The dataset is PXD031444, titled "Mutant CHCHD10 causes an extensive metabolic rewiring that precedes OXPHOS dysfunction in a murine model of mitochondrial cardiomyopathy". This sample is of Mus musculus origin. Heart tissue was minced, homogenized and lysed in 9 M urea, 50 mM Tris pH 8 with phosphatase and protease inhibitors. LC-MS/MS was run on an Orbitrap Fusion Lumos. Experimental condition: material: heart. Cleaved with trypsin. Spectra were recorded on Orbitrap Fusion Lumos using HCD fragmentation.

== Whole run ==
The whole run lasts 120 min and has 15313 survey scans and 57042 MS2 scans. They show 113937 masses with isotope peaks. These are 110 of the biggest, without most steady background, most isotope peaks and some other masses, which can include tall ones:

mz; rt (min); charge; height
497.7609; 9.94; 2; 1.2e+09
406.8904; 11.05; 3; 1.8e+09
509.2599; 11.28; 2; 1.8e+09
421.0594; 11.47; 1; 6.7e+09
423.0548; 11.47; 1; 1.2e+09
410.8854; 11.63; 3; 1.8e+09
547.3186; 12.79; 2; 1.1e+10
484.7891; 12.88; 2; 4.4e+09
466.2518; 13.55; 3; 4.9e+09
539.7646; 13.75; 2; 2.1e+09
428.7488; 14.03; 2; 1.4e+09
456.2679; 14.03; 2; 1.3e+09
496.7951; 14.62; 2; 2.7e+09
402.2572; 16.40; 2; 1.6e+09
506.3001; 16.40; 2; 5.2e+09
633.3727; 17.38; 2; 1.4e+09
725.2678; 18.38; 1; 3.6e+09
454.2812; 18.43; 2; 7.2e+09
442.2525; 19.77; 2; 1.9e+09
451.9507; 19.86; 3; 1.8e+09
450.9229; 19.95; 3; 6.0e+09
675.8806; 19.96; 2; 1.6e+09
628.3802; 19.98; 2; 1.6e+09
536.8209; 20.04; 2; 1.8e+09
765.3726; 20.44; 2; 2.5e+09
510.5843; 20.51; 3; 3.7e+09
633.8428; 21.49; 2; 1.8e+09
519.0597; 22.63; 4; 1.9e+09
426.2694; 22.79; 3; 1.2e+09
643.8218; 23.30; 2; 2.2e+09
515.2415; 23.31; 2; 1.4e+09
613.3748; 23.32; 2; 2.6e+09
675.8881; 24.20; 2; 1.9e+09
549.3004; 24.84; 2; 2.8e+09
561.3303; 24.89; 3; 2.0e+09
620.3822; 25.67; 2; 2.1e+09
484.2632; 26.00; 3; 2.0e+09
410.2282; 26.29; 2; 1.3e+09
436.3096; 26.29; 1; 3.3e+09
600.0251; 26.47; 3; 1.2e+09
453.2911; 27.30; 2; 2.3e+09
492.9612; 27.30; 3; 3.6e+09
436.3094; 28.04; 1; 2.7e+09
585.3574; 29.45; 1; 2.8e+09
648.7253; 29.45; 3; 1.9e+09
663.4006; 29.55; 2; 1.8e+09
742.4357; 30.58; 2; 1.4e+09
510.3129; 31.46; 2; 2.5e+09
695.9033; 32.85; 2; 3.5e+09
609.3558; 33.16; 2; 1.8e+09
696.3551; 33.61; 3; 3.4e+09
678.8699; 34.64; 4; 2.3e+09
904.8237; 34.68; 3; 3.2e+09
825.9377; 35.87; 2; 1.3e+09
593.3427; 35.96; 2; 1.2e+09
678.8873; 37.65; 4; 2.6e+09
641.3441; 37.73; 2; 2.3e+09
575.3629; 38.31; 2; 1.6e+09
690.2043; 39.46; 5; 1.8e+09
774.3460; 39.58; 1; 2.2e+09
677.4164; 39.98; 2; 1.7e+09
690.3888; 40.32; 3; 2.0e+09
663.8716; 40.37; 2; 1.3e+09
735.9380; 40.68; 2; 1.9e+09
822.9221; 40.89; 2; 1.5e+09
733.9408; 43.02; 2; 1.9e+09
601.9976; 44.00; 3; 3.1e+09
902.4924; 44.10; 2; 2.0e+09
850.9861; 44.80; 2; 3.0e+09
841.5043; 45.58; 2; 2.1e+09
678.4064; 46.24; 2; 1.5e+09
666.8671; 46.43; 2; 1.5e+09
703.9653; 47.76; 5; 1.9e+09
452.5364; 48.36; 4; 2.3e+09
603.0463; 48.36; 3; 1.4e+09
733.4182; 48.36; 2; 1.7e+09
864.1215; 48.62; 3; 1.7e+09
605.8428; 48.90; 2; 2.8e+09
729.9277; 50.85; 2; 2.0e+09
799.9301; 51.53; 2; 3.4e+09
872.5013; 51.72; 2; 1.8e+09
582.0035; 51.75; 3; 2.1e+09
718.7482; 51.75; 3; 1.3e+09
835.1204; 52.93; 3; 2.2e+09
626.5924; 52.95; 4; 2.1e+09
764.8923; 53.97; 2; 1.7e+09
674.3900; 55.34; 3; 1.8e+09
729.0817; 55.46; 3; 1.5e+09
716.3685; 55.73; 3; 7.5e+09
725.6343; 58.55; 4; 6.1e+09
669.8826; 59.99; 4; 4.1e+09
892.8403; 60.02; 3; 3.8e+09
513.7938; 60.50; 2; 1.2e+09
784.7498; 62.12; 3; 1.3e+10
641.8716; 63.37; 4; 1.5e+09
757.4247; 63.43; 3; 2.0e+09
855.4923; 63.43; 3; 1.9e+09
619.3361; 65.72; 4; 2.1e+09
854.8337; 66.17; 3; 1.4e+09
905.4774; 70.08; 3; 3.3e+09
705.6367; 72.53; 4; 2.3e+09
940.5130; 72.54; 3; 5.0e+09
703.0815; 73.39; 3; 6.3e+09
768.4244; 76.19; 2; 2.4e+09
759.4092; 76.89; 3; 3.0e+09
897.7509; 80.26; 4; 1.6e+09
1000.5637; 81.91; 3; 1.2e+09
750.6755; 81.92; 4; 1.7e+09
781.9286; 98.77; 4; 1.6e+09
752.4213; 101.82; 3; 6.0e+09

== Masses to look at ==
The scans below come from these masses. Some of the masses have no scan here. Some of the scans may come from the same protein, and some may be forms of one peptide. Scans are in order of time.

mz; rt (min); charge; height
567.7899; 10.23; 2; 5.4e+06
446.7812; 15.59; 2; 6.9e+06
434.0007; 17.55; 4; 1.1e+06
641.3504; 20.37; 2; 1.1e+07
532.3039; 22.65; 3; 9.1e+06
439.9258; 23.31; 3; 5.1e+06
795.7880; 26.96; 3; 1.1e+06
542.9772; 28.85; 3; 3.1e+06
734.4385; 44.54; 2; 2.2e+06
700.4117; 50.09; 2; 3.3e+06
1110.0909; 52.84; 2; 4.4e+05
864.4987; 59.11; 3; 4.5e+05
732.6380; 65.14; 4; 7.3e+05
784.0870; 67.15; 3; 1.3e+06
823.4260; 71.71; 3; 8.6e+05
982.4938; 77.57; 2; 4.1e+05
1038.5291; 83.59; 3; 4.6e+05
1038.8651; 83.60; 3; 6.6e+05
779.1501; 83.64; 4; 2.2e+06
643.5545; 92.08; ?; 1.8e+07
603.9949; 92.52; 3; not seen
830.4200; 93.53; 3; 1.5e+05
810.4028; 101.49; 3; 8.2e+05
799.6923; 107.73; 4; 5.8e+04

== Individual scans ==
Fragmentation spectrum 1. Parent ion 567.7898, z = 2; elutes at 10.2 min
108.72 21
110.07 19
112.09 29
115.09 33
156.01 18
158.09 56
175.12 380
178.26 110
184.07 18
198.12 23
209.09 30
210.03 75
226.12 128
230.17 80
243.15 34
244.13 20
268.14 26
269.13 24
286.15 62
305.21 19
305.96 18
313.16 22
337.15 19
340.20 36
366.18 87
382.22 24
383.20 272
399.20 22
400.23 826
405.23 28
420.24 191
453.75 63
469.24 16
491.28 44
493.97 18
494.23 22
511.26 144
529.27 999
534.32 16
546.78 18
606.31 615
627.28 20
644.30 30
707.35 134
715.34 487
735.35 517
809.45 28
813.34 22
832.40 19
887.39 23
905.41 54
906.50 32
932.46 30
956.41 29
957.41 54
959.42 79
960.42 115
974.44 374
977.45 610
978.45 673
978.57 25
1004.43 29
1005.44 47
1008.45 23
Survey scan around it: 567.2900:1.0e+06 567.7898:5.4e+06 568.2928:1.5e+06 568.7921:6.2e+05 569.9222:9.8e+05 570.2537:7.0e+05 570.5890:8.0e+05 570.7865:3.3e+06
Likeliest peptide: [TMTpro]-DADEPQR
Estimated confidence: almost certain, 99%
Explained peaks:
- y1 +R, 175.12
- y3 +PQ, 400.23
- y4 +E, 529.27
- y5 +D, 644.30
- y6 +A, 715.34
- b1 +[TMTpro]-D, 420.24
- b2 +A, 491.28
- b3 +D, 606.31
- b4 +E, 735.35
- b5 +P, 832.40
- y1-NH3, 158.09
- y2-NH3, 286.15
- y3-H2O, 382.22
- y3-NH3, 383.20
- y4-H2O, 511.26
- y5-NH3, 627.28
- a4, 707.35
- int. PQ-CO, 198.12
- int. PQ, 226.12
- Imm-R-NH3, 112.09
- whole tag, 305.21

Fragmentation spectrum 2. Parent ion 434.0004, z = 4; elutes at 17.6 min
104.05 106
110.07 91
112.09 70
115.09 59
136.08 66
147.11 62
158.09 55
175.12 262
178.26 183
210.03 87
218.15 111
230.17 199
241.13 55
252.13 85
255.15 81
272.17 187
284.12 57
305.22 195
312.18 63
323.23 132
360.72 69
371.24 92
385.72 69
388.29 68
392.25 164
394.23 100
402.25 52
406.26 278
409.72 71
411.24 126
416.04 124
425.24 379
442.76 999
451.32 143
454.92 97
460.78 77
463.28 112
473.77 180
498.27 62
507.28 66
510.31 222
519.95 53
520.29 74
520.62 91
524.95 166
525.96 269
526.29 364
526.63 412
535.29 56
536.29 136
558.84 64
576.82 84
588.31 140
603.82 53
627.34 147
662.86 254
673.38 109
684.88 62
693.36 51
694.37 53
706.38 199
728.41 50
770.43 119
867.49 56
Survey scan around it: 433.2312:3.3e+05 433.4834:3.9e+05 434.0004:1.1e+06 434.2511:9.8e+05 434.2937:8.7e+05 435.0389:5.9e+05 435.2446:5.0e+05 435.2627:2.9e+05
Likeliest peptide: [TMTpro]-SATREPPYRVPR
Estimated confidence: almost certain, 99%
Explained peaks:
- y1 +R, 175.12
- y2 +P, 272.17
- y3 +V, 371.24
- y6++ +PYR, 394.23
- y7++ +P, 442.76
- y8++ +E, 507.28
- b1 +[TMTpro]-S, 392.25
- b2 +A, 463.28
- b4++ +TR, 360.72
- b5++ +E, 425.24
- b6++ +P, 473.77
- b8++ +PY, 603.82
- b9+++ +R, 454.92
- y1-NH3, 158.09
- y2-NH3, 255.15
- y4-NH3, 510.31
- y5-NH3, 673.38
- y6-NH3, 770.43
- y6-NH3++, 385.72
- y7-NH3, 867.49
- y8-H2O++, 498.27
- y9-NH3++, 576.82
- y10-NH3++, 627.34
- y11-NH3++, 662.86
- Imm-R-NH3, 112.09
- Imm-Y, 136.08
- whole tag, 305.22

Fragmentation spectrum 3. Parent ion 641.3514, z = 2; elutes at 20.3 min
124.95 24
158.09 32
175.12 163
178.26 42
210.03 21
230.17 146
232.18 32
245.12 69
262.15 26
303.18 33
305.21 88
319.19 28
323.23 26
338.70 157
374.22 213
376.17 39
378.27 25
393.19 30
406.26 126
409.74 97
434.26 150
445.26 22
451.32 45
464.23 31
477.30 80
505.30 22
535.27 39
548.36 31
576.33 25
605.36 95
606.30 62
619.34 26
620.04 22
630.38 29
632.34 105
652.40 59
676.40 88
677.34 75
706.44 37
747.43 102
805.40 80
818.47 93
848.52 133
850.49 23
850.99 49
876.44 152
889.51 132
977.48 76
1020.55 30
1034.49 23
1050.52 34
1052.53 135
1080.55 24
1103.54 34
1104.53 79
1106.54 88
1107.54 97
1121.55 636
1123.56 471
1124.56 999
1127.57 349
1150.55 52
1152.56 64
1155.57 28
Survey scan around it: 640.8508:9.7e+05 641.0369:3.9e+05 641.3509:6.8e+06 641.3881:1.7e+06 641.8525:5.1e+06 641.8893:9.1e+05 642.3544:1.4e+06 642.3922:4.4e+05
Likeliest peptide: [TMTpro]-TAQAAAAMSR
Estimated confidence: almost certain, 99%
Explained peaks:
- y1 +R, 175.12
- y2 +S, 262.15
- y3 +M, 393.19
- y4 +A, 464.23
- y5 +A, 535.27
- y6 +A, 606.30
- y7 +A, 677.34
- y8 +Q, 805.40
- y9 +A, 876.44
- b1 +[TMTpro]-T, 406.26
- b2 +A, 477.30
- b3 +Q, 605.36
- b4 +A, 676.40
- b5 +A, 747.43
- b6 +A, 818.47
- b7 +A, 889.51
- b8 +M, 1020.55
- y1-NH3, 158.09
- y2-NH3, 245.12
- y3-NH3, 376.17
- a1, 378.27
- p-H2O++, 632.34
- whole tag, 305.21

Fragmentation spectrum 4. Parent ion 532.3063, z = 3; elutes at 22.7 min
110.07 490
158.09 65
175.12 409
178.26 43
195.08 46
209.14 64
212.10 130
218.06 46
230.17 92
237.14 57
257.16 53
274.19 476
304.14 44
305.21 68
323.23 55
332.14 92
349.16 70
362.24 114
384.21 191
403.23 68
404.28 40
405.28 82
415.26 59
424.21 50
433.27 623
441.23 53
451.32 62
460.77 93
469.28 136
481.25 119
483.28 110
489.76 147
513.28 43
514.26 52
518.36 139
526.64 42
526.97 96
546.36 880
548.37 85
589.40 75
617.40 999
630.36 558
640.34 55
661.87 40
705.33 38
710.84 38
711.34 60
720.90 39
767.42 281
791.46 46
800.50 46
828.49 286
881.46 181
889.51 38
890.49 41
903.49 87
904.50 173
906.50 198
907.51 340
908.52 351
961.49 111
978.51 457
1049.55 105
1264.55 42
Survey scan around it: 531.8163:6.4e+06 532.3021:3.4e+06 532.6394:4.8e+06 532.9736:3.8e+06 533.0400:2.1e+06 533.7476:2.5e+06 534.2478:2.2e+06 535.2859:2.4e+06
Likeliest peptide: [TMTpro]-GALAPNHVQEVR
Estimated confidence: almost certain, 99%
Explained peaks:
- y1 +R, 175.12
- y2 +V, 274.19
- y3 +E, 403.23
- y5 +VQ, 630.36
- y6 +H, 767.42
- y6++, 384.21
- y7 +N, 881.46
- y7++, 441.23
- y8 +P, 978.51
- y8++, 489.76
- y9 +A, 1049.55
- b1 +[TMTpro]-G, 362.24
- b2 +A, 433.27
- b3 +L, 546.36
- b4 +A, 617.40
- b6 +PN, 828.49
- b7++ +H, 483.28
- y1-NH3, 158.09
- y2-NH3, 257.16
- y4-H2O, 513.28
- y4-NH3, 514.26
- y8-NH3, 961.49
- y8-NH3++, 481.25
- b2-H2O, 415.26
- a2, 405.28
- a3, 518.36
- a4, 589.40
- a6, 800.50
- int. HV-CO, 209.14
- int. PN, 212.10
- int. HV, 237.14
- int. PNH, 349.16
- int. PNHVQE, 705.33
- Imm-H, 110.07
- whole tag, 305.21

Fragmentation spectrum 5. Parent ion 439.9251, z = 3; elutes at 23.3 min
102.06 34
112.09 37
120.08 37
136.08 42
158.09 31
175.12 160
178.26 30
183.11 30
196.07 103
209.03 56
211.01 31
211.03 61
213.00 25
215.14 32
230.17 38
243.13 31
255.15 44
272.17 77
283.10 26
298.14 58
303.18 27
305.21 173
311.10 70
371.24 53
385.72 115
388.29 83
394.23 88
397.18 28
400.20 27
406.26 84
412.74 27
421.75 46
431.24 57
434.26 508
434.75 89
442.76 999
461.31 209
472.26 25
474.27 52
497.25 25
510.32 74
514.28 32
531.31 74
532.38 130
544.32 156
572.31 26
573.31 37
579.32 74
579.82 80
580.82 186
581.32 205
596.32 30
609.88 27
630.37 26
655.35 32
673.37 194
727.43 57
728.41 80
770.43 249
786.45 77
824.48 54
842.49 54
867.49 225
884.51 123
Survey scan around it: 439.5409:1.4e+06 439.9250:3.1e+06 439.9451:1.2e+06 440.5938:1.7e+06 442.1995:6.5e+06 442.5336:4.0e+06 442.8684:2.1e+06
Relative to scan 2, the neutral mass is about 415.22 Da lighter. The peaks in common include that scan's y1, y2, y3, y6++ and y7++.
Likeliest peptide: [TMTpro]-EPPYRVPR
Estimated confidence: almost certain, 99%
Explained peaks:
- y1 +R, 175.12
- y2 +P, 272.17
- y3 +V, 371.24
- y6++ +PYR, 394.23
- y7 +P, 884.51
- y7++, 442.76
- b1 +[TMTpro]-E, 434.26
- b2 +P, 531.31
- b5++ +PYR, 474.27
- y1-NH3, 158.09
- y2-NH3, 255.15
- y4-NH3, 510.32
- y5-NH3, 673.37
- y6-NH3, 770.43
- y6-NH3++, 385.72
- y7-NH3, 867.49
- a1, 406.26
- int. PPYR, 514.28
- Imm-E, 102.06
- Imm-R-NH3, 112.09
- Imm-Y, 136.08
- whole tag, 305.21

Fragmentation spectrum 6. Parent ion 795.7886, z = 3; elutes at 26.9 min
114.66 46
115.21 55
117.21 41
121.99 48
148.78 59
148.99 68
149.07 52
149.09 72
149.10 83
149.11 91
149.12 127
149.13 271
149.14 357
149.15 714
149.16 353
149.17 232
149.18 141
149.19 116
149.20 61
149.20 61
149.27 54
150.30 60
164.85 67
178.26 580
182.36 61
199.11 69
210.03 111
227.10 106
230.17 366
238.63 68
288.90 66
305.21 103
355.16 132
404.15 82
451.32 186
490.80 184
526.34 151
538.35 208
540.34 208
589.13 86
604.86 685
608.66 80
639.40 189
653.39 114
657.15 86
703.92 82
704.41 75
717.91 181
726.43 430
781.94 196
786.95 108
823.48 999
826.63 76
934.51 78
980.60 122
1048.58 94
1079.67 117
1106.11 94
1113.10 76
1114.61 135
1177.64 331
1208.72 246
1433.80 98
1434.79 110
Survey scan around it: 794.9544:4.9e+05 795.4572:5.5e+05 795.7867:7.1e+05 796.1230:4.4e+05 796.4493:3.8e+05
Likeliest peptide: [TMTpro]-EK[TMTpro]NVEPEQPSTSK[TMTpro]
Estimated confidence: almost certain, 99%
Explained peaks:
- y1 +K[TMTpro], 451.32
- y2 +S, 538.35
- y3 +T, 639.40
- y4 +S, 726.43
- y5 +P, 823.48
- y8 +PEQ, 1177.64
- b3 +[TMTpro]-EK[TMTpro]N, 980.60
- b3++, 490.80
- b4 +V, 1079.67
- b4++, 540.34
- b5 +E, 1208.72
- b5++, 604.86
- b6++ +P, 653.39
- b7++ +E, 717.91
- b8++ +Q, 781.94
- y6-NH3, 934.51
- int. EP-CO, 199.11
- int. EP, 227.10
- int. PEQ, 355.16
- whole tag, 305.21

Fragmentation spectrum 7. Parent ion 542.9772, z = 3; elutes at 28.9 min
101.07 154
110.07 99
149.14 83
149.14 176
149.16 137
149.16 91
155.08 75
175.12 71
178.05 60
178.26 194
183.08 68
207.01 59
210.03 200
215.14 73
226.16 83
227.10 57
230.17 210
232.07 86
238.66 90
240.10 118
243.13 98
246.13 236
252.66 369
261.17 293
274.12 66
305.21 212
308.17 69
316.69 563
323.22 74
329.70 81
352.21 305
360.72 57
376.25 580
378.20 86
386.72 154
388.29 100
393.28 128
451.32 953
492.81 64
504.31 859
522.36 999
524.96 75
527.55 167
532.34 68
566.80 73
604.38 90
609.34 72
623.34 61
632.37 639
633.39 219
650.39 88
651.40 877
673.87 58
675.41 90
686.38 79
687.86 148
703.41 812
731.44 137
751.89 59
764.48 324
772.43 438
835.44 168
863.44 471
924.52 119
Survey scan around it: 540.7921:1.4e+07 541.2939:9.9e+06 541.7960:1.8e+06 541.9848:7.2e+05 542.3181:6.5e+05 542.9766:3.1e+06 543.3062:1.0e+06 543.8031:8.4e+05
Likeliest peptide: [TMTpro]-AQQAC[Carbamidomethyl]IEAK[TMTpro]
Estimated confidence: almost certain, 99%
Explained peaks:
- y1 +K[TMTpro], 451.32
- y1++, 226.16
- y2 +A, 522.36
- y3 +E, 651.40
- y4 +I, 764.48
- y5 +C[Carbamidomethyl], 924.52
- b1 +[TMTpro]-A, 376.25
- b2 +Q, 504.31
- b3 +Q, 632.37
- b4 +A, 703.41
- b5 +C[Carbamidomethyl], 863.44
- y3-H2O, 633.39
- b4-NH3, 686.38
- a3, 604.38
- a4, 675.41
- a5, 835.44
- int. IE-CO, 215.14
- int. AC[Carbamidomethyl], 232.07
- int. IE, 243.13
- int. C[Carbamidomethyl]I-CO, 246.13
- int. C[Carbamidomethyl]I, 274.12
- Imm-Q, 101.07
- whole tag, 305.21

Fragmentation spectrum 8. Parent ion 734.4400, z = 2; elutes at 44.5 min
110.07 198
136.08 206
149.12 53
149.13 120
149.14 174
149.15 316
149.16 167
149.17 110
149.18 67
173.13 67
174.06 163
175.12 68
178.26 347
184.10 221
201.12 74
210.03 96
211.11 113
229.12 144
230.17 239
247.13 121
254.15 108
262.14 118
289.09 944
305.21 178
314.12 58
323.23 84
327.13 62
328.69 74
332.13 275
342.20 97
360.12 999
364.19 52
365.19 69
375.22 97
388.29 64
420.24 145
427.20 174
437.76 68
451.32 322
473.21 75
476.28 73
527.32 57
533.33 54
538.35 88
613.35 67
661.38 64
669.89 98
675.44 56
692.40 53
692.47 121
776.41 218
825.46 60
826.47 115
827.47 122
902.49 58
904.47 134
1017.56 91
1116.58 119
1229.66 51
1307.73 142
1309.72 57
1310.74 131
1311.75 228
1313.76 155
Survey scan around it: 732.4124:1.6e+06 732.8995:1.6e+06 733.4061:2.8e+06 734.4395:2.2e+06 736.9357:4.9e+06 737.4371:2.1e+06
Likeliest peptide: [TMTpro]-DLQDQLK[TMTpro]
Estimated confidence: highly likely, 90%
Explained peaks:
- y1 +K[TMTpro], 451.32
- y3 +QL, 692.47
- b1 +[TMTpro]-D, 420.24
- b2 +L, 533.33
- b3 +Q, 661.38
- b4 +D, 776.41
- b5 +Q, 904.47
- b6 +L, 1017.56
- y3-NH3, 675.44
- whole tag, 305.21

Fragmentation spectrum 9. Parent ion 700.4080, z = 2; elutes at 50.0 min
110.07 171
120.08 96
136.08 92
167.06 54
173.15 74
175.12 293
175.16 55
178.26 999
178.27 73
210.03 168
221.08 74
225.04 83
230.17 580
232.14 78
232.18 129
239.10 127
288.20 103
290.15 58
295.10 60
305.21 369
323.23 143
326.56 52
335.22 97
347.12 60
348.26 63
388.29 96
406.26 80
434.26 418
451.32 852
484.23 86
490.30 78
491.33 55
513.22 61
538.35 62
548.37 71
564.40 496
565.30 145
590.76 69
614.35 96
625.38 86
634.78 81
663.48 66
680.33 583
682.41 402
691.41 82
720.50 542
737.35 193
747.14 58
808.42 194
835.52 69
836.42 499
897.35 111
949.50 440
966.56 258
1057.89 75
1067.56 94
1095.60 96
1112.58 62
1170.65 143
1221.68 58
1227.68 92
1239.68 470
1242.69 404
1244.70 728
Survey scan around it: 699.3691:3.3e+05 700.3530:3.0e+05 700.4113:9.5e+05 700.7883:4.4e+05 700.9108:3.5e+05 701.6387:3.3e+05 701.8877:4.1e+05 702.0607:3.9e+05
Likeliest peptide: [TMTpro]-EMDGVLK[TMTpro]
Estimated confidence: about even, 50%
Runners-up: [TMTpro]-MEDGVLK[TMTpro] [less likely, 20%]
The peaks leave doubt about the order of one residue pair.
Explained peaks (top candidate):
- y1 +K[TMTpro], 451.32
- y2 +L, 564.40
- y3 +V, 663.48
- y4 +G, 720.50
- y5 +D, 835.52
- y6 +M, 966.56
- b1 +[TMTpro]-E, 434.26
- b2 +M, 565.30
- b3 +D, 680.33
- b4 +G, 737.35
- b5 +V, 836.42
- b6 +L, 949.50
- a1, 406.26
- a5, 808.42
- p-H2O++, 691.41
- whole tag, 305.21

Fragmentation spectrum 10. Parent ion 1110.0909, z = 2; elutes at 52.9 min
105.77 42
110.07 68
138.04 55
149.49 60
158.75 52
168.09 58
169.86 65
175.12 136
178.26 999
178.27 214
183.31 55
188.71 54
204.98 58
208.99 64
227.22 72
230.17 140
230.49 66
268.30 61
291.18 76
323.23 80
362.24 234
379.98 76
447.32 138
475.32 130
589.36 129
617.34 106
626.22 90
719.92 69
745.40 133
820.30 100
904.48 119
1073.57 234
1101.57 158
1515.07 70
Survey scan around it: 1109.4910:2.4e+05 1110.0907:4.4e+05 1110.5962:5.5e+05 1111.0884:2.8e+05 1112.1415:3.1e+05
Likeliest peptide: [TMTpro]-GINSNNLESQLQATQAAR
Estimated confidence: highly likely, 90%
Explained peaks:
- y1 +R, 175.12
- y6, 617.34
- y7 +Q, 745.40
- y10 +SQL, 1073.57
- b1 +[TMTpro]-G, 362.24
- b2 +I, 475.32
- b3 +N, 589.36
- b6 +SNN, 904.48
- a2, 447.32
- p-NH3++, 1101.57

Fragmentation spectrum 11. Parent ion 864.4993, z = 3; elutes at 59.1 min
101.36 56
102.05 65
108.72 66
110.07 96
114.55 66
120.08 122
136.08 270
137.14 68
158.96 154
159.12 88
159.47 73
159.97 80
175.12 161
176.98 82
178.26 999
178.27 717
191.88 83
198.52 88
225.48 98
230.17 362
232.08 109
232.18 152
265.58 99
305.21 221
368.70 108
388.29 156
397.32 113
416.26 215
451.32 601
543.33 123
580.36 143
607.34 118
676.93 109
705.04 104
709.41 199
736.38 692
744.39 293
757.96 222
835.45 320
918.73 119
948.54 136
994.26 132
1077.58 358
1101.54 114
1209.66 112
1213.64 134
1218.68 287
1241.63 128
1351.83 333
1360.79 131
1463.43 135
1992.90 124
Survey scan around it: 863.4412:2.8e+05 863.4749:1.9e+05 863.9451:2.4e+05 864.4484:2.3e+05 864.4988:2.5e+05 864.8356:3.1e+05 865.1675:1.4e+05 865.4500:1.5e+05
Likeliest peptide: [TMTpro]-GSSAEVLEYPIK[TMTpro]EEK[TMTpro]
Estimated confidence: almost certain, 99%
Explained peaks:
- y1 +K[TMTpro], 451.32
- y2 +E, 580.36
- y3 +E, 709.41
- y6 +PIK[TMTpro], 1351.83
- y7++ +Y, 757.96
- b4, 607.34
- b5 +E, 736.38
- b6 +V, 835.45
- b7 +L, 948.54
- b8 +E, 1077.58
- Imm-E, 102.05
- Imm-Y, 136.08
- whole tag, 305.21

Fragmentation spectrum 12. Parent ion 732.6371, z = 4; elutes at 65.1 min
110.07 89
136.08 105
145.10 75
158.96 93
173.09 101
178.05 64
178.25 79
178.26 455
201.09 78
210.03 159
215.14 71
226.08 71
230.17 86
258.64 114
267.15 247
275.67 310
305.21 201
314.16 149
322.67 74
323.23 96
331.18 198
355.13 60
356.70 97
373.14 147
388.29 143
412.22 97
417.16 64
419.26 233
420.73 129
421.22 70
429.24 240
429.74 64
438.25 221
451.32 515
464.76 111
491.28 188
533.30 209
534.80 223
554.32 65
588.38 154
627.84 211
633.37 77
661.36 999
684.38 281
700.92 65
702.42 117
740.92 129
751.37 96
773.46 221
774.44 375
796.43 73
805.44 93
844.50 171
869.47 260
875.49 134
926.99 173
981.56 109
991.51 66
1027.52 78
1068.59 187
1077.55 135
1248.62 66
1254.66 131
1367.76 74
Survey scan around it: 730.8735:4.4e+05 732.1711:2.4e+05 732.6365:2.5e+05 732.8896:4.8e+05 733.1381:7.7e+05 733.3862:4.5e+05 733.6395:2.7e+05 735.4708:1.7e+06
Likeliest peptide: [TMTpro]-NNQITAEDGAEILWSHAANHK[TMTpro]
Estimated confidence: almost certain, 99%
Explained peaks:
- y1 +K[TMTpro], 451.32
- y2 +H, 588.38
- y3 +N, 702.42
- y4 +A, 773.46
- y5 +A, 844.50
- y6 +H, 981.56
- y6++, 491.28
- y7 +S, 1068.59
- y7++, 534.80
- y8 +W, 1254.66
- y8++, 627.84
- y9 +L, 1367.76
- y9++, 684.38
- y10++ +I, 740.92
- y11++ +E, 805.44
- y13++ +GA, 869.47
- y14++ +D, 926.99
- y15++ +E, 991.51
- y17++ +TA, 1077.55
- b1 +[TMTpro]-N, 419.26
- b2 +N, 533.30
- b3 +Q, 661.36
- b4 +I, 774.44
- b5 +T, 875.49
- y11-H2O++, 796.43
- a3, 633.37
- int. TA-CO, 145.10
- int. TA, 173.09
- int. AE, 201.09
- int. IT, 215.14
- int. AEDG, 373.14
- int. TAED, 417.16
- Imm-H, 110.07
- whole tag, 305.21

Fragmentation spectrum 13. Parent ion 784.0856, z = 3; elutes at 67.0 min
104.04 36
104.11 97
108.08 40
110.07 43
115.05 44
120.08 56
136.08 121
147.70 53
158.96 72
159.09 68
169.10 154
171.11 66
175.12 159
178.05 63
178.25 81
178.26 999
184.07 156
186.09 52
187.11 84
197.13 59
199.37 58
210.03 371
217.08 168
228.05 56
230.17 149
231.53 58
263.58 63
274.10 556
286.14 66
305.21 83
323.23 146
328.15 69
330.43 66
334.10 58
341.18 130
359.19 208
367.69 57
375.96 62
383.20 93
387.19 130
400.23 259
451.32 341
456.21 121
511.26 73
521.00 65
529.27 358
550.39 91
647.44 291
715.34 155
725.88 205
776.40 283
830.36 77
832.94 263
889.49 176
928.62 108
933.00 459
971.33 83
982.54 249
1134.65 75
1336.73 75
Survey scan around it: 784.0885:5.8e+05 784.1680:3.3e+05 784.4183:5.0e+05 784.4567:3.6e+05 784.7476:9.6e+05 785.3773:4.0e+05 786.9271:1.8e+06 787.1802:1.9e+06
Compared with scan 1, the neutral mass is about 1215.67 Da heavier. Shared peaks include scan 1's y1, y3, y4 and y6.
Likeliest peptide: TDGLVSLLTTSK[TMTpro]DADEPQR
Estimated confidence: almost certain, 99%
Explained peaks:
- y1 +R, 175.12
- y3 +PQ, 400.23
- y4 +E, 529.27
- y6 +AD, 715.34
- y7 +D, 830.36
- y10++ +TSK[TMTpro], 725.88
- y11++ +T, 776.40
- y12++ +L, 832.94
- y13++ +L, 889.49
- y14++ +S, 933.00
- y15++ +V, 982.54
- b2 +TD, 217.08
- b3 +G, 274.10
- b4 +L, 387.19
- y3-NH3, 383.20
- y4-H2O, 511.26
- a4, 359.19
- int. VS-H2O, 169.10
- int. GL, 171.11
- int. VS, 187.11
- int. DGL, 286.14
- whole tag, 305.21

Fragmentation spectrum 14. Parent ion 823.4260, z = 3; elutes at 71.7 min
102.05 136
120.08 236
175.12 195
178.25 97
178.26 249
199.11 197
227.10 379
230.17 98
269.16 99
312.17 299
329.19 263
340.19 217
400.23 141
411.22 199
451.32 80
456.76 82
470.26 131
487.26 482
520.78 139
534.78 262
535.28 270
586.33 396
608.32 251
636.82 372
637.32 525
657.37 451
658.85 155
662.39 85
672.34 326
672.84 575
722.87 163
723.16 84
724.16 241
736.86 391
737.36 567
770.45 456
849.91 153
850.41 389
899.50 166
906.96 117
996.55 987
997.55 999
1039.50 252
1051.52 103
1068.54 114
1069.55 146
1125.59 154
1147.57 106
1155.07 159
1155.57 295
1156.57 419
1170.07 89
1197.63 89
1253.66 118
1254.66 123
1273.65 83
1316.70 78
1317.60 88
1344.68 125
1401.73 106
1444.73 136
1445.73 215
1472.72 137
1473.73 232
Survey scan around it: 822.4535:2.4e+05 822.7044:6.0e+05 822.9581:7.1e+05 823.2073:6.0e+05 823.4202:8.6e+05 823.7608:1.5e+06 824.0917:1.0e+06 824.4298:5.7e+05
Likeliest peptide: [TMTpro]-RAFMEEFGAEPELAVSAPGR
Estimated confidence: almost certain, 99%
Explained peaks:
- y1 +R, 175.12
- y3 +PG, 329.19
- y4 +A, 400.23
- y5 +S, 487.26
- y6 +V, 586.33
- y7 +A, 657.37
- y8 +L, 770.45
- y9 +E, 899.50
- y10 +P, 996.55
- y11 +E, 1125.59
- y13 +GA, 1253.66
- b5++, 470.26
- b6 +E, 1068.54
- b6++, 534.78
- b7++ +F, 608.32
- b8++ +G, 636.82
- b9++ +A, 672.34
- b10 +E, 1472.72
- b10++, 736.86
- b12++ +PE, 849.91
- y3-NH3, 312.17
- b3-NH3, 662.39
- b6-NH3, 1051.52
- a10, 1444.73
- int. EP-CO, 199.11
- int. EP, 227.10
- int. PEL, 340.19
- int. PELA, 411.22
- Imm-E, 102.05
- Imm-F, 120.08
- b6++ 13C, 535.28
- b8++ 13C, 637.32
- b10++ 13C, 737.36
- y10 13C, 997.55
- b6 13C, 1069.55
- y13 13C, 1254.66
- a10 13C, 1445.73
- b10 13C, 1473.73

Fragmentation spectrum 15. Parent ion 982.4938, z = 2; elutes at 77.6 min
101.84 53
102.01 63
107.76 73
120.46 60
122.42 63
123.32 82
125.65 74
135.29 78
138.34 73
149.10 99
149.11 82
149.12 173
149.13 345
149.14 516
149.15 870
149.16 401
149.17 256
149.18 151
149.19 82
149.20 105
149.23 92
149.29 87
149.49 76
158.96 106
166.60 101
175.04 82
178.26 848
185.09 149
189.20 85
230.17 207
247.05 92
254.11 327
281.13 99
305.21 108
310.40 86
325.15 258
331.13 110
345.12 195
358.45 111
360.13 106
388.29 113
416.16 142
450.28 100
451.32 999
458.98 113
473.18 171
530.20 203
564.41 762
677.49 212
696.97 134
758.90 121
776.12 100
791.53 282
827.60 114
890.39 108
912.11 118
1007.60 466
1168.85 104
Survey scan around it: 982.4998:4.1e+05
Likeliest peptide: [Acetyl]-AAC[Carbamidomethyl]AGGPGSWSENILK[TMTpro]
Estimated confidence: highly likely, 90%
Explained peaks:
- y1 +K[TMTpro], 451.32
- y2 +L, 564.41
- y3 +I, 677.49
- y4 +N, 791.53
- y6 +SE, 1007.60
- b2 +[Acetyl]-AA, 185.09
- b3 +C[Carbamidomethyl], 345.12
- b4 +A, 416.16
- b5 +G, 473.18
- b6 +G, 530.20
- int. AC[Carbamidomethyl]AG, 360.13
- whole tag, 305.21

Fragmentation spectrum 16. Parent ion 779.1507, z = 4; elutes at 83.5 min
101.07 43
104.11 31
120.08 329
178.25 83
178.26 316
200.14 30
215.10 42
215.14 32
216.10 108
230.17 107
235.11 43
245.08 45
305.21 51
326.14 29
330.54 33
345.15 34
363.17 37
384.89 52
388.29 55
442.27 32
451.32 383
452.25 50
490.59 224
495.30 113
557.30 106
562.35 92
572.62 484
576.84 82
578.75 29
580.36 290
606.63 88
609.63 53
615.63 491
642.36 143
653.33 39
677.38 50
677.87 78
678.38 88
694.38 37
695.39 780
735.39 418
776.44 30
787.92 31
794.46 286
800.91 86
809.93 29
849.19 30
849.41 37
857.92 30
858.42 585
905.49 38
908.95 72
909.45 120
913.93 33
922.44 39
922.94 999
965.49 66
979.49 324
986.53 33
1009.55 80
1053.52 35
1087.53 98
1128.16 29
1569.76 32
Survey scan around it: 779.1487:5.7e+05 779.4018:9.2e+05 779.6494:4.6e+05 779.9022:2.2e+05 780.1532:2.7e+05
Likeliest peptide: [TMTpro]-HDK[TMTpro]YMADMDELFSQVDEK[TMTpro]
Estimated confidence: almost certain, 99%
Explained peaks:
- y1 +K[TMTpro], 451.32
- y2 +E, 580.36
- y3 +D, 695.39
- y4 +V, 794.46
- y6 +SQ, 1009.55
- b1 +[TMTpro]-H, 442.27
- b2 +D, 557.30
- b3++ +K[TMTpro], 495.30
- b3+++, 330.54
- b4++ +Y, 576.84
- b4+++, 384.89
- b5++ +M, 642.36
- b6++ +A, 677.87
- b6+++, 452.25
- b7++ +D, 735.39
- b7+++, 490.59
- b8++ +M, 800.91
- b9++ +D, 858.42
- b9+++, 572.62
- b10++ +E, 922.94
- b10+++, 615.63
- b11++ +L, 979.49
- b11+++, 653.33
- y2-H2O, 562.35
- y3-H2O, 677.38
- y4-H2O, 776.44
- y5-NH3, 905.49
- b9-H2O++, 849.41
- b10-H2O++, 913.93
- b13-H2O++, 1087.53
- int. VD, 215.10
- int. SQ, 216.10
- int. FS, 235.11
- int. DE, 245.08
- int. FSQ-H2O, 345.15
- int. FSQ, 363.17
- Imm-Q, 101.07
- Imm-F, 120.08
- whole tag, 305.21
- b6++ 13C, 678.38

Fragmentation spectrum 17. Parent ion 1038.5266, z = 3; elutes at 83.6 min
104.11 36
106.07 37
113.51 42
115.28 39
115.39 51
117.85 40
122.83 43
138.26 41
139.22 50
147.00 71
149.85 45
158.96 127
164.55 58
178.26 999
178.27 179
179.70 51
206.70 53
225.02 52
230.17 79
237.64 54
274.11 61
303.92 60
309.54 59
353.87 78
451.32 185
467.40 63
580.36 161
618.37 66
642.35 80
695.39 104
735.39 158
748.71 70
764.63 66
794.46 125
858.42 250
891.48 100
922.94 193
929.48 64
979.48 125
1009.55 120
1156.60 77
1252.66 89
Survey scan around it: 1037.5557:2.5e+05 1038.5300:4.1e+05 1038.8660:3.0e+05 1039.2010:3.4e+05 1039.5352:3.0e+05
The same neutral mass as scan 16, in a different charge state and at about the same time. The peaks in common include that scan's b9++, b10++, b11++, y1, y2, y3, y4 and y6.
Likeliest peptide: [TMTpro]-HDK[TMTpro]YMADMDELFSQVDEK[TMTpro]
Estimated confidence: almost certain, 99%
Explained peaks:
- y1 +K[TMTpro], 451.32
- y2 +E, 580.36
- y3 +D, 695.39
- y4 +V, 794.46
- y6 +SQ, 1009.55
- y7 +F, 1156.60
- b5++, 642.35
- b7++ +AD, 735.39
- b9++ +MD, 858.42
- b10++ +E, 922.94
- b11++ +L, 979.48
- y8-NH3, 1252.66

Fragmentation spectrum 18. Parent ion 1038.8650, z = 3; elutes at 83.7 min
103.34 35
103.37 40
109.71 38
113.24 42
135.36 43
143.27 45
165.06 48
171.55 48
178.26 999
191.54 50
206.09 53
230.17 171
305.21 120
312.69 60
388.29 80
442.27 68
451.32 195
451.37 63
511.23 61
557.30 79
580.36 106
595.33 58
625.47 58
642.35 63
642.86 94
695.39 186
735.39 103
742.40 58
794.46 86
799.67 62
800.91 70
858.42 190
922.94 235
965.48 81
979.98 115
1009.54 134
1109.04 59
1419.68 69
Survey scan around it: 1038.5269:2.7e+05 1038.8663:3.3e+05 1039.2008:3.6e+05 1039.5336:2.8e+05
Likeliest peptide: [TMTpro]-HDK[TMTpro]YMADMDELFSQVDEK[TMTpro] isolated at M+1
Estimated confidence: almost certain, 99%
Explained peaks:
- y1 +K[TMTpro], 451.32
- y2 +E, 580.36
- y3 +D, 695.39
- y4 +V, 794.46
- y6 +SQ, 1009.54
- b1 +[TMTpro]-H, 442.27
- b2 +D, 557.30
- b5++ +K[TMTpro]YM, 642.35
- b7++ +AD, 735.39
- b8++ +M, 800.91
- b9++ +D, 858.42
- b10++ +E, 922.94
- whole tag, 305.21
- b5++ 13C, 642.86

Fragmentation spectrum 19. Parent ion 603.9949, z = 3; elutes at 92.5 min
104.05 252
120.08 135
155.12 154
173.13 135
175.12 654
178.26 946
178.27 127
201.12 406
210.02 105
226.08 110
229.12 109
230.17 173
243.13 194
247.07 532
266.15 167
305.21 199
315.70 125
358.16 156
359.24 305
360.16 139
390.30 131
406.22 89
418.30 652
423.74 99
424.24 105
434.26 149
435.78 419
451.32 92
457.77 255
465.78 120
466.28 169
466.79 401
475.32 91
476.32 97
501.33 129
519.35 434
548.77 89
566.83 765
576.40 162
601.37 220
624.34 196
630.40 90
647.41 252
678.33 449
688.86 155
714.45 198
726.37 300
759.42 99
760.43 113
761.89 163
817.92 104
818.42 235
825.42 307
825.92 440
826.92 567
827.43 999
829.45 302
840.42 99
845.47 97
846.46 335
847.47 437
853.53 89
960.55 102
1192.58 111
Likeliest peptide: [TMTpro]-EEDFDRLLEALR
Estimated confidence: almost certain, 99%
Explained peaks:
- y1 +R, 175.12
- y3 +AL, 359.24
- y5 +LE, 601.37
- y6 +L, 714.45
- y7++ +R, 435.78
- y9++ +FD, 566.83
- y10++ +D, 624.34
- y11++ +E, 688.86
- b1 +[TMTpro]-E, 434.26
- b3 +ED, 678.33
- b6++ +FDR, 548.77
- b9++ +LLE, 726.37
- b10++ +A, 761.89
- y7-NH3, 853.53
- b7-NH3, 1192.58
- Imm-F, 120.08
- whole tag, 305.21

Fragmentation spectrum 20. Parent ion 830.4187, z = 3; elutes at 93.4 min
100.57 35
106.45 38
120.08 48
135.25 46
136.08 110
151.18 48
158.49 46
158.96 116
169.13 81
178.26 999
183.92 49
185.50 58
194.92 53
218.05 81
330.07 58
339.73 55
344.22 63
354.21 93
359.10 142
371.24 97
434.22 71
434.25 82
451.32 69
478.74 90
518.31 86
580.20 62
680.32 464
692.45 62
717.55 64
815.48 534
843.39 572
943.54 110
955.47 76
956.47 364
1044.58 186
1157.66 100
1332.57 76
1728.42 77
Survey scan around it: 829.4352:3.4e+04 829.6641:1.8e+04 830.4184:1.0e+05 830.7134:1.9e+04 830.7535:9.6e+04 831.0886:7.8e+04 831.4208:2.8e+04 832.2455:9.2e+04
Likeliest peptide: [TMTpro]-EMDYIC[Carbamidomethyl]SELTQPVTFPVR
Estimated confidence: almost certain, 99%
Explained peaks:
- y3 +PVR, 371.24
- y4 +F, 518.31
- y7 +PVT, 815.48
- y8 +Q, 943.54
- y9 +T, 1044.58
- y10 +L, 1157.66
- b1 +[TMTpro]-E, 434.25
- b3 +MD, 680.32
- b4 +Y, 843.39
- b5 +I, 956.47
- b8 +C[Carbamidomethyl]SE, 1332.57
- y3-NH3, 354.21
- Imm-F, 120.08
- Imm-Y, 136.08

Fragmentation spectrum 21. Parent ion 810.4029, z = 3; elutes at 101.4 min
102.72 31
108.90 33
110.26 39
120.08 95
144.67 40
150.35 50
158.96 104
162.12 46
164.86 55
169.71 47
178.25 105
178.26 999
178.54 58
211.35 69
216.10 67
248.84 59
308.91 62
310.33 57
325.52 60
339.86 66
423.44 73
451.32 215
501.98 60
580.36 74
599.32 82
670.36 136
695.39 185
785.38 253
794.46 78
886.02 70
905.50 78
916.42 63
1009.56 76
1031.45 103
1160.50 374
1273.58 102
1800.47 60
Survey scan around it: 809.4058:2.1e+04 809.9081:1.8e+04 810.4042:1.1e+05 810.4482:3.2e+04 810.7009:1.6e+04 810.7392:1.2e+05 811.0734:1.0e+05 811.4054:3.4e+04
Against scan 17, this peptide measures about 684.37 Da lighter. Recurring here: scan 17's y1, y2, y3, y4 and y6.
Likeliest peptide: [TMTpro]-YMADMDELFSQVDEK[TMTpro]
Estimated confidence: almost certain, 99%
Explained peaks:
- y1 +K[TMTpro], 451.32
- y2 +E, 580.36
- y3 +D, 695.39
- y4 +V, 794.46
- y6 +SQ, 1009.56
- b2 +[TMTpro]-YM, 599.32
- b3 +A, 670.36
- b4 +D, 785.38
- b5 +M, 916.42
- b6 +D, 1031.45
- b7 +E, 1160.50
- b8 +L, 1273.58
- y5-NH3, 905.50
- int. SQ, 216.10
- Imm-F, 120.08

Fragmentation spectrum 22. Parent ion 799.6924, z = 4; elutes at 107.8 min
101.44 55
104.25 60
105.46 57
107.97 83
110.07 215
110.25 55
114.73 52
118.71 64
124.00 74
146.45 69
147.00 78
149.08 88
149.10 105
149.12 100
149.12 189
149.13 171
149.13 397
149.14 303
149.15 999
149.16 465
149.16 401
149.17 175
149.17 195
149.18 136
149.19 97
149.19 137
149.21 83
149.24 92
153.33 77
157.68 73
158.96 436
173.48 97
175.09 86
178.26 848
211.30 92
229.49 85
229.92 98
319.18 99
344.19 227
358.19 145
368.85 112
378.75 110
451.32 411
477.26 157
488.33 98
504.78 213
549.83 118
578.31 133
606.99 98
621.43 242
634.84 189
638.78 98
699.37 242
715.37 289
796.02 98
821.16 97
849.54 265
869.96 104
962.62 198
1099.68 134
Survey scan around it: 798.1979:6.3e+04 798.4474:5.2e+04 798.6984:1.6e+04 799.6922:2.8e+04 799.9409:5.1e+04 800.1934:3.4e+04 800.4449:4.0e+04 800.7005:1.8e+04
Likeliest peptide: [TMTpro]-GDTHPLTLEEILDETQHLDIGLK[TMTpro]
Estimated confidence: almost certain, 99%
Explained peaks:
- y1 +K[TMTpro], 451.32
- y3 +GL, 621.43
- y5 +DI, 849.54
- y6 +L, 962.62
- y7 +H, 1099.68
- b2 +[TMTpro]-GD, 477.26
- b3 +T, 578.31
- b4 +H, 715.37
- b4++, 358.19
- b9++, 634.84
- b10++ +E, 699.37
- b13++ +ILD, 869.96
- b7-H2O++, 504.78
- Imm-H, 110.07

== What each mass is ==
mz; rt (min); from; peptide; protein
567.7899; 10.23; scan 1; [TMTpro]-DADEPQR; Galk1
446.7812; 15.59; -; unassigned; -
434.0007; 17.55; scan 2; [TMTpro]-SATREPPYRVPR; Matr3
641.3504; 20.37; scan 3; [TMTpro]-TAQAAAAMSR; Galk1
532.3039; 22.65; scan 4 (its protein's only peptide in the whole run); [TMTpro]-GALAPNHVQEVR; Lsmem2 (rests on one peptide)
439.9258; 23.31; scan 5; [TMTpro]-EPPYRVPR; Matr3
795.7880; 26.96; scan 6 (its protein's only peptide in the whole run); [TMTpro]-EK[TMTpro]NVEPEQPSTSK[TMTpro]; Aven (rests on one peptide)
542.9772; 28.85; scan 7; [TMTpro]-AQQAC[Carbamidomethyl]IEAK[TMTpro]; Stub1
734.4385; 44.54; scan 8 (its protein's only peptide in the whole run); [TMTpro]-DLQDQLK[TMTpro]; Traf3ip3 (or a close relative) (rests on one peptide)
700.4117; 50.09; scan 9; [TMTpro]-EMDGVLK[TMTpro] (uncertain); -
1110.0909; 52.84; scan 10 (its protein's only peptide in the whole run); [TMTpro]-GINSNNLESQLQATQAAR; Kpna2 (rests on one peptide)
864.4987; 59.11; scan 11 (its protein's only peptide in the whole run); [TMTpro]-GSSAEVLEYPIK[TMTpro]EEK[TMTpro]; Rin3 (rests on one peptide)
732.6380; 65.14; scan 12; [TMTpro]-NNQITAEDGAEILWSHAANHK[TMTpro]; Fam151b
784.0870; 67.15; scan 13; TDGLVSLLTTSK[TMTpro]DADEPQR; Galk1
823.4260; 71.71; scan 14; [TMTpro]-RAFMEEFGAEPELAVSAPGR; Galk1
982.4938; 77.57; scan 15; [Acetyl]-AAC[Carbamidomethyl]AGGPGSWSENILK[TMTpro]; Fam151b
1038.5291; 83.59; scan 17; [TMTpro]-HDK[TMTpro]YMADMDELFSQVDEK[TMTpro]; Stub1
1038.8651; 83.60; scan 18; [TMTpro]-HDK[TMTpro]YMADMDELFSQVDEK[TMTpro] isolated at M+1; Stub1
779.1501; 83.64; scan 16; [TMTpro]-HDK[TMTpro]YMADMDELFSQVDEK[TMTpro]; Stub1
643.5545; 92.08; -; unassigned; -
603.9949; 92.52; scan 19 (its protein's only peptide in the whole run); [TMTpro]-EEDFDRLLEALR; Pald1 (rests on one peptide)
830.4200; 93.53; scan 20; [TMTpro]-EMDYIC[Carbamidomethyl]SELTQPVTFPVR; Fam151b
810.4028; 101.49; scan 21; [TMTpro]-YMADMDELFSQVDEK[TMTpro]; Stub1
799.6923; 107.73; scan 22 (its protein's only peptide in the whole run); [TMTpro]-GDTHPLTLEEILDETQHLDIGLK[TMTpro]; Gtf2e2 (rests on one peptide)

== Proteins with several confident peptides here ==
- Scans 1, 3, 13 and 14: 4 peptides of Galactokinase (Galk1, Q9R0N0). These scans cover residues 18-37, 69-87 and 288-297 of its 392 residues.
- Scans 2 and 5: 2 peptides of Matrin-3 (Matr3, Q8K310). These scans cover residues 164-175 of its 846 residues.
- Scans 7, 16, 17, 18 and 21: 3 peptides of E3 ubiquitin-protein ligase CHIP (Stub1, Q9WUD1). These scans cover residues 196-222 of its 304 residues.
- Scans 12, 15 and 20: 3 peptides of Protein FAM151B (Fam151b, D3YUE4). These scans cover residues 2-17, 22-42 and 187-204 of its 279 residues.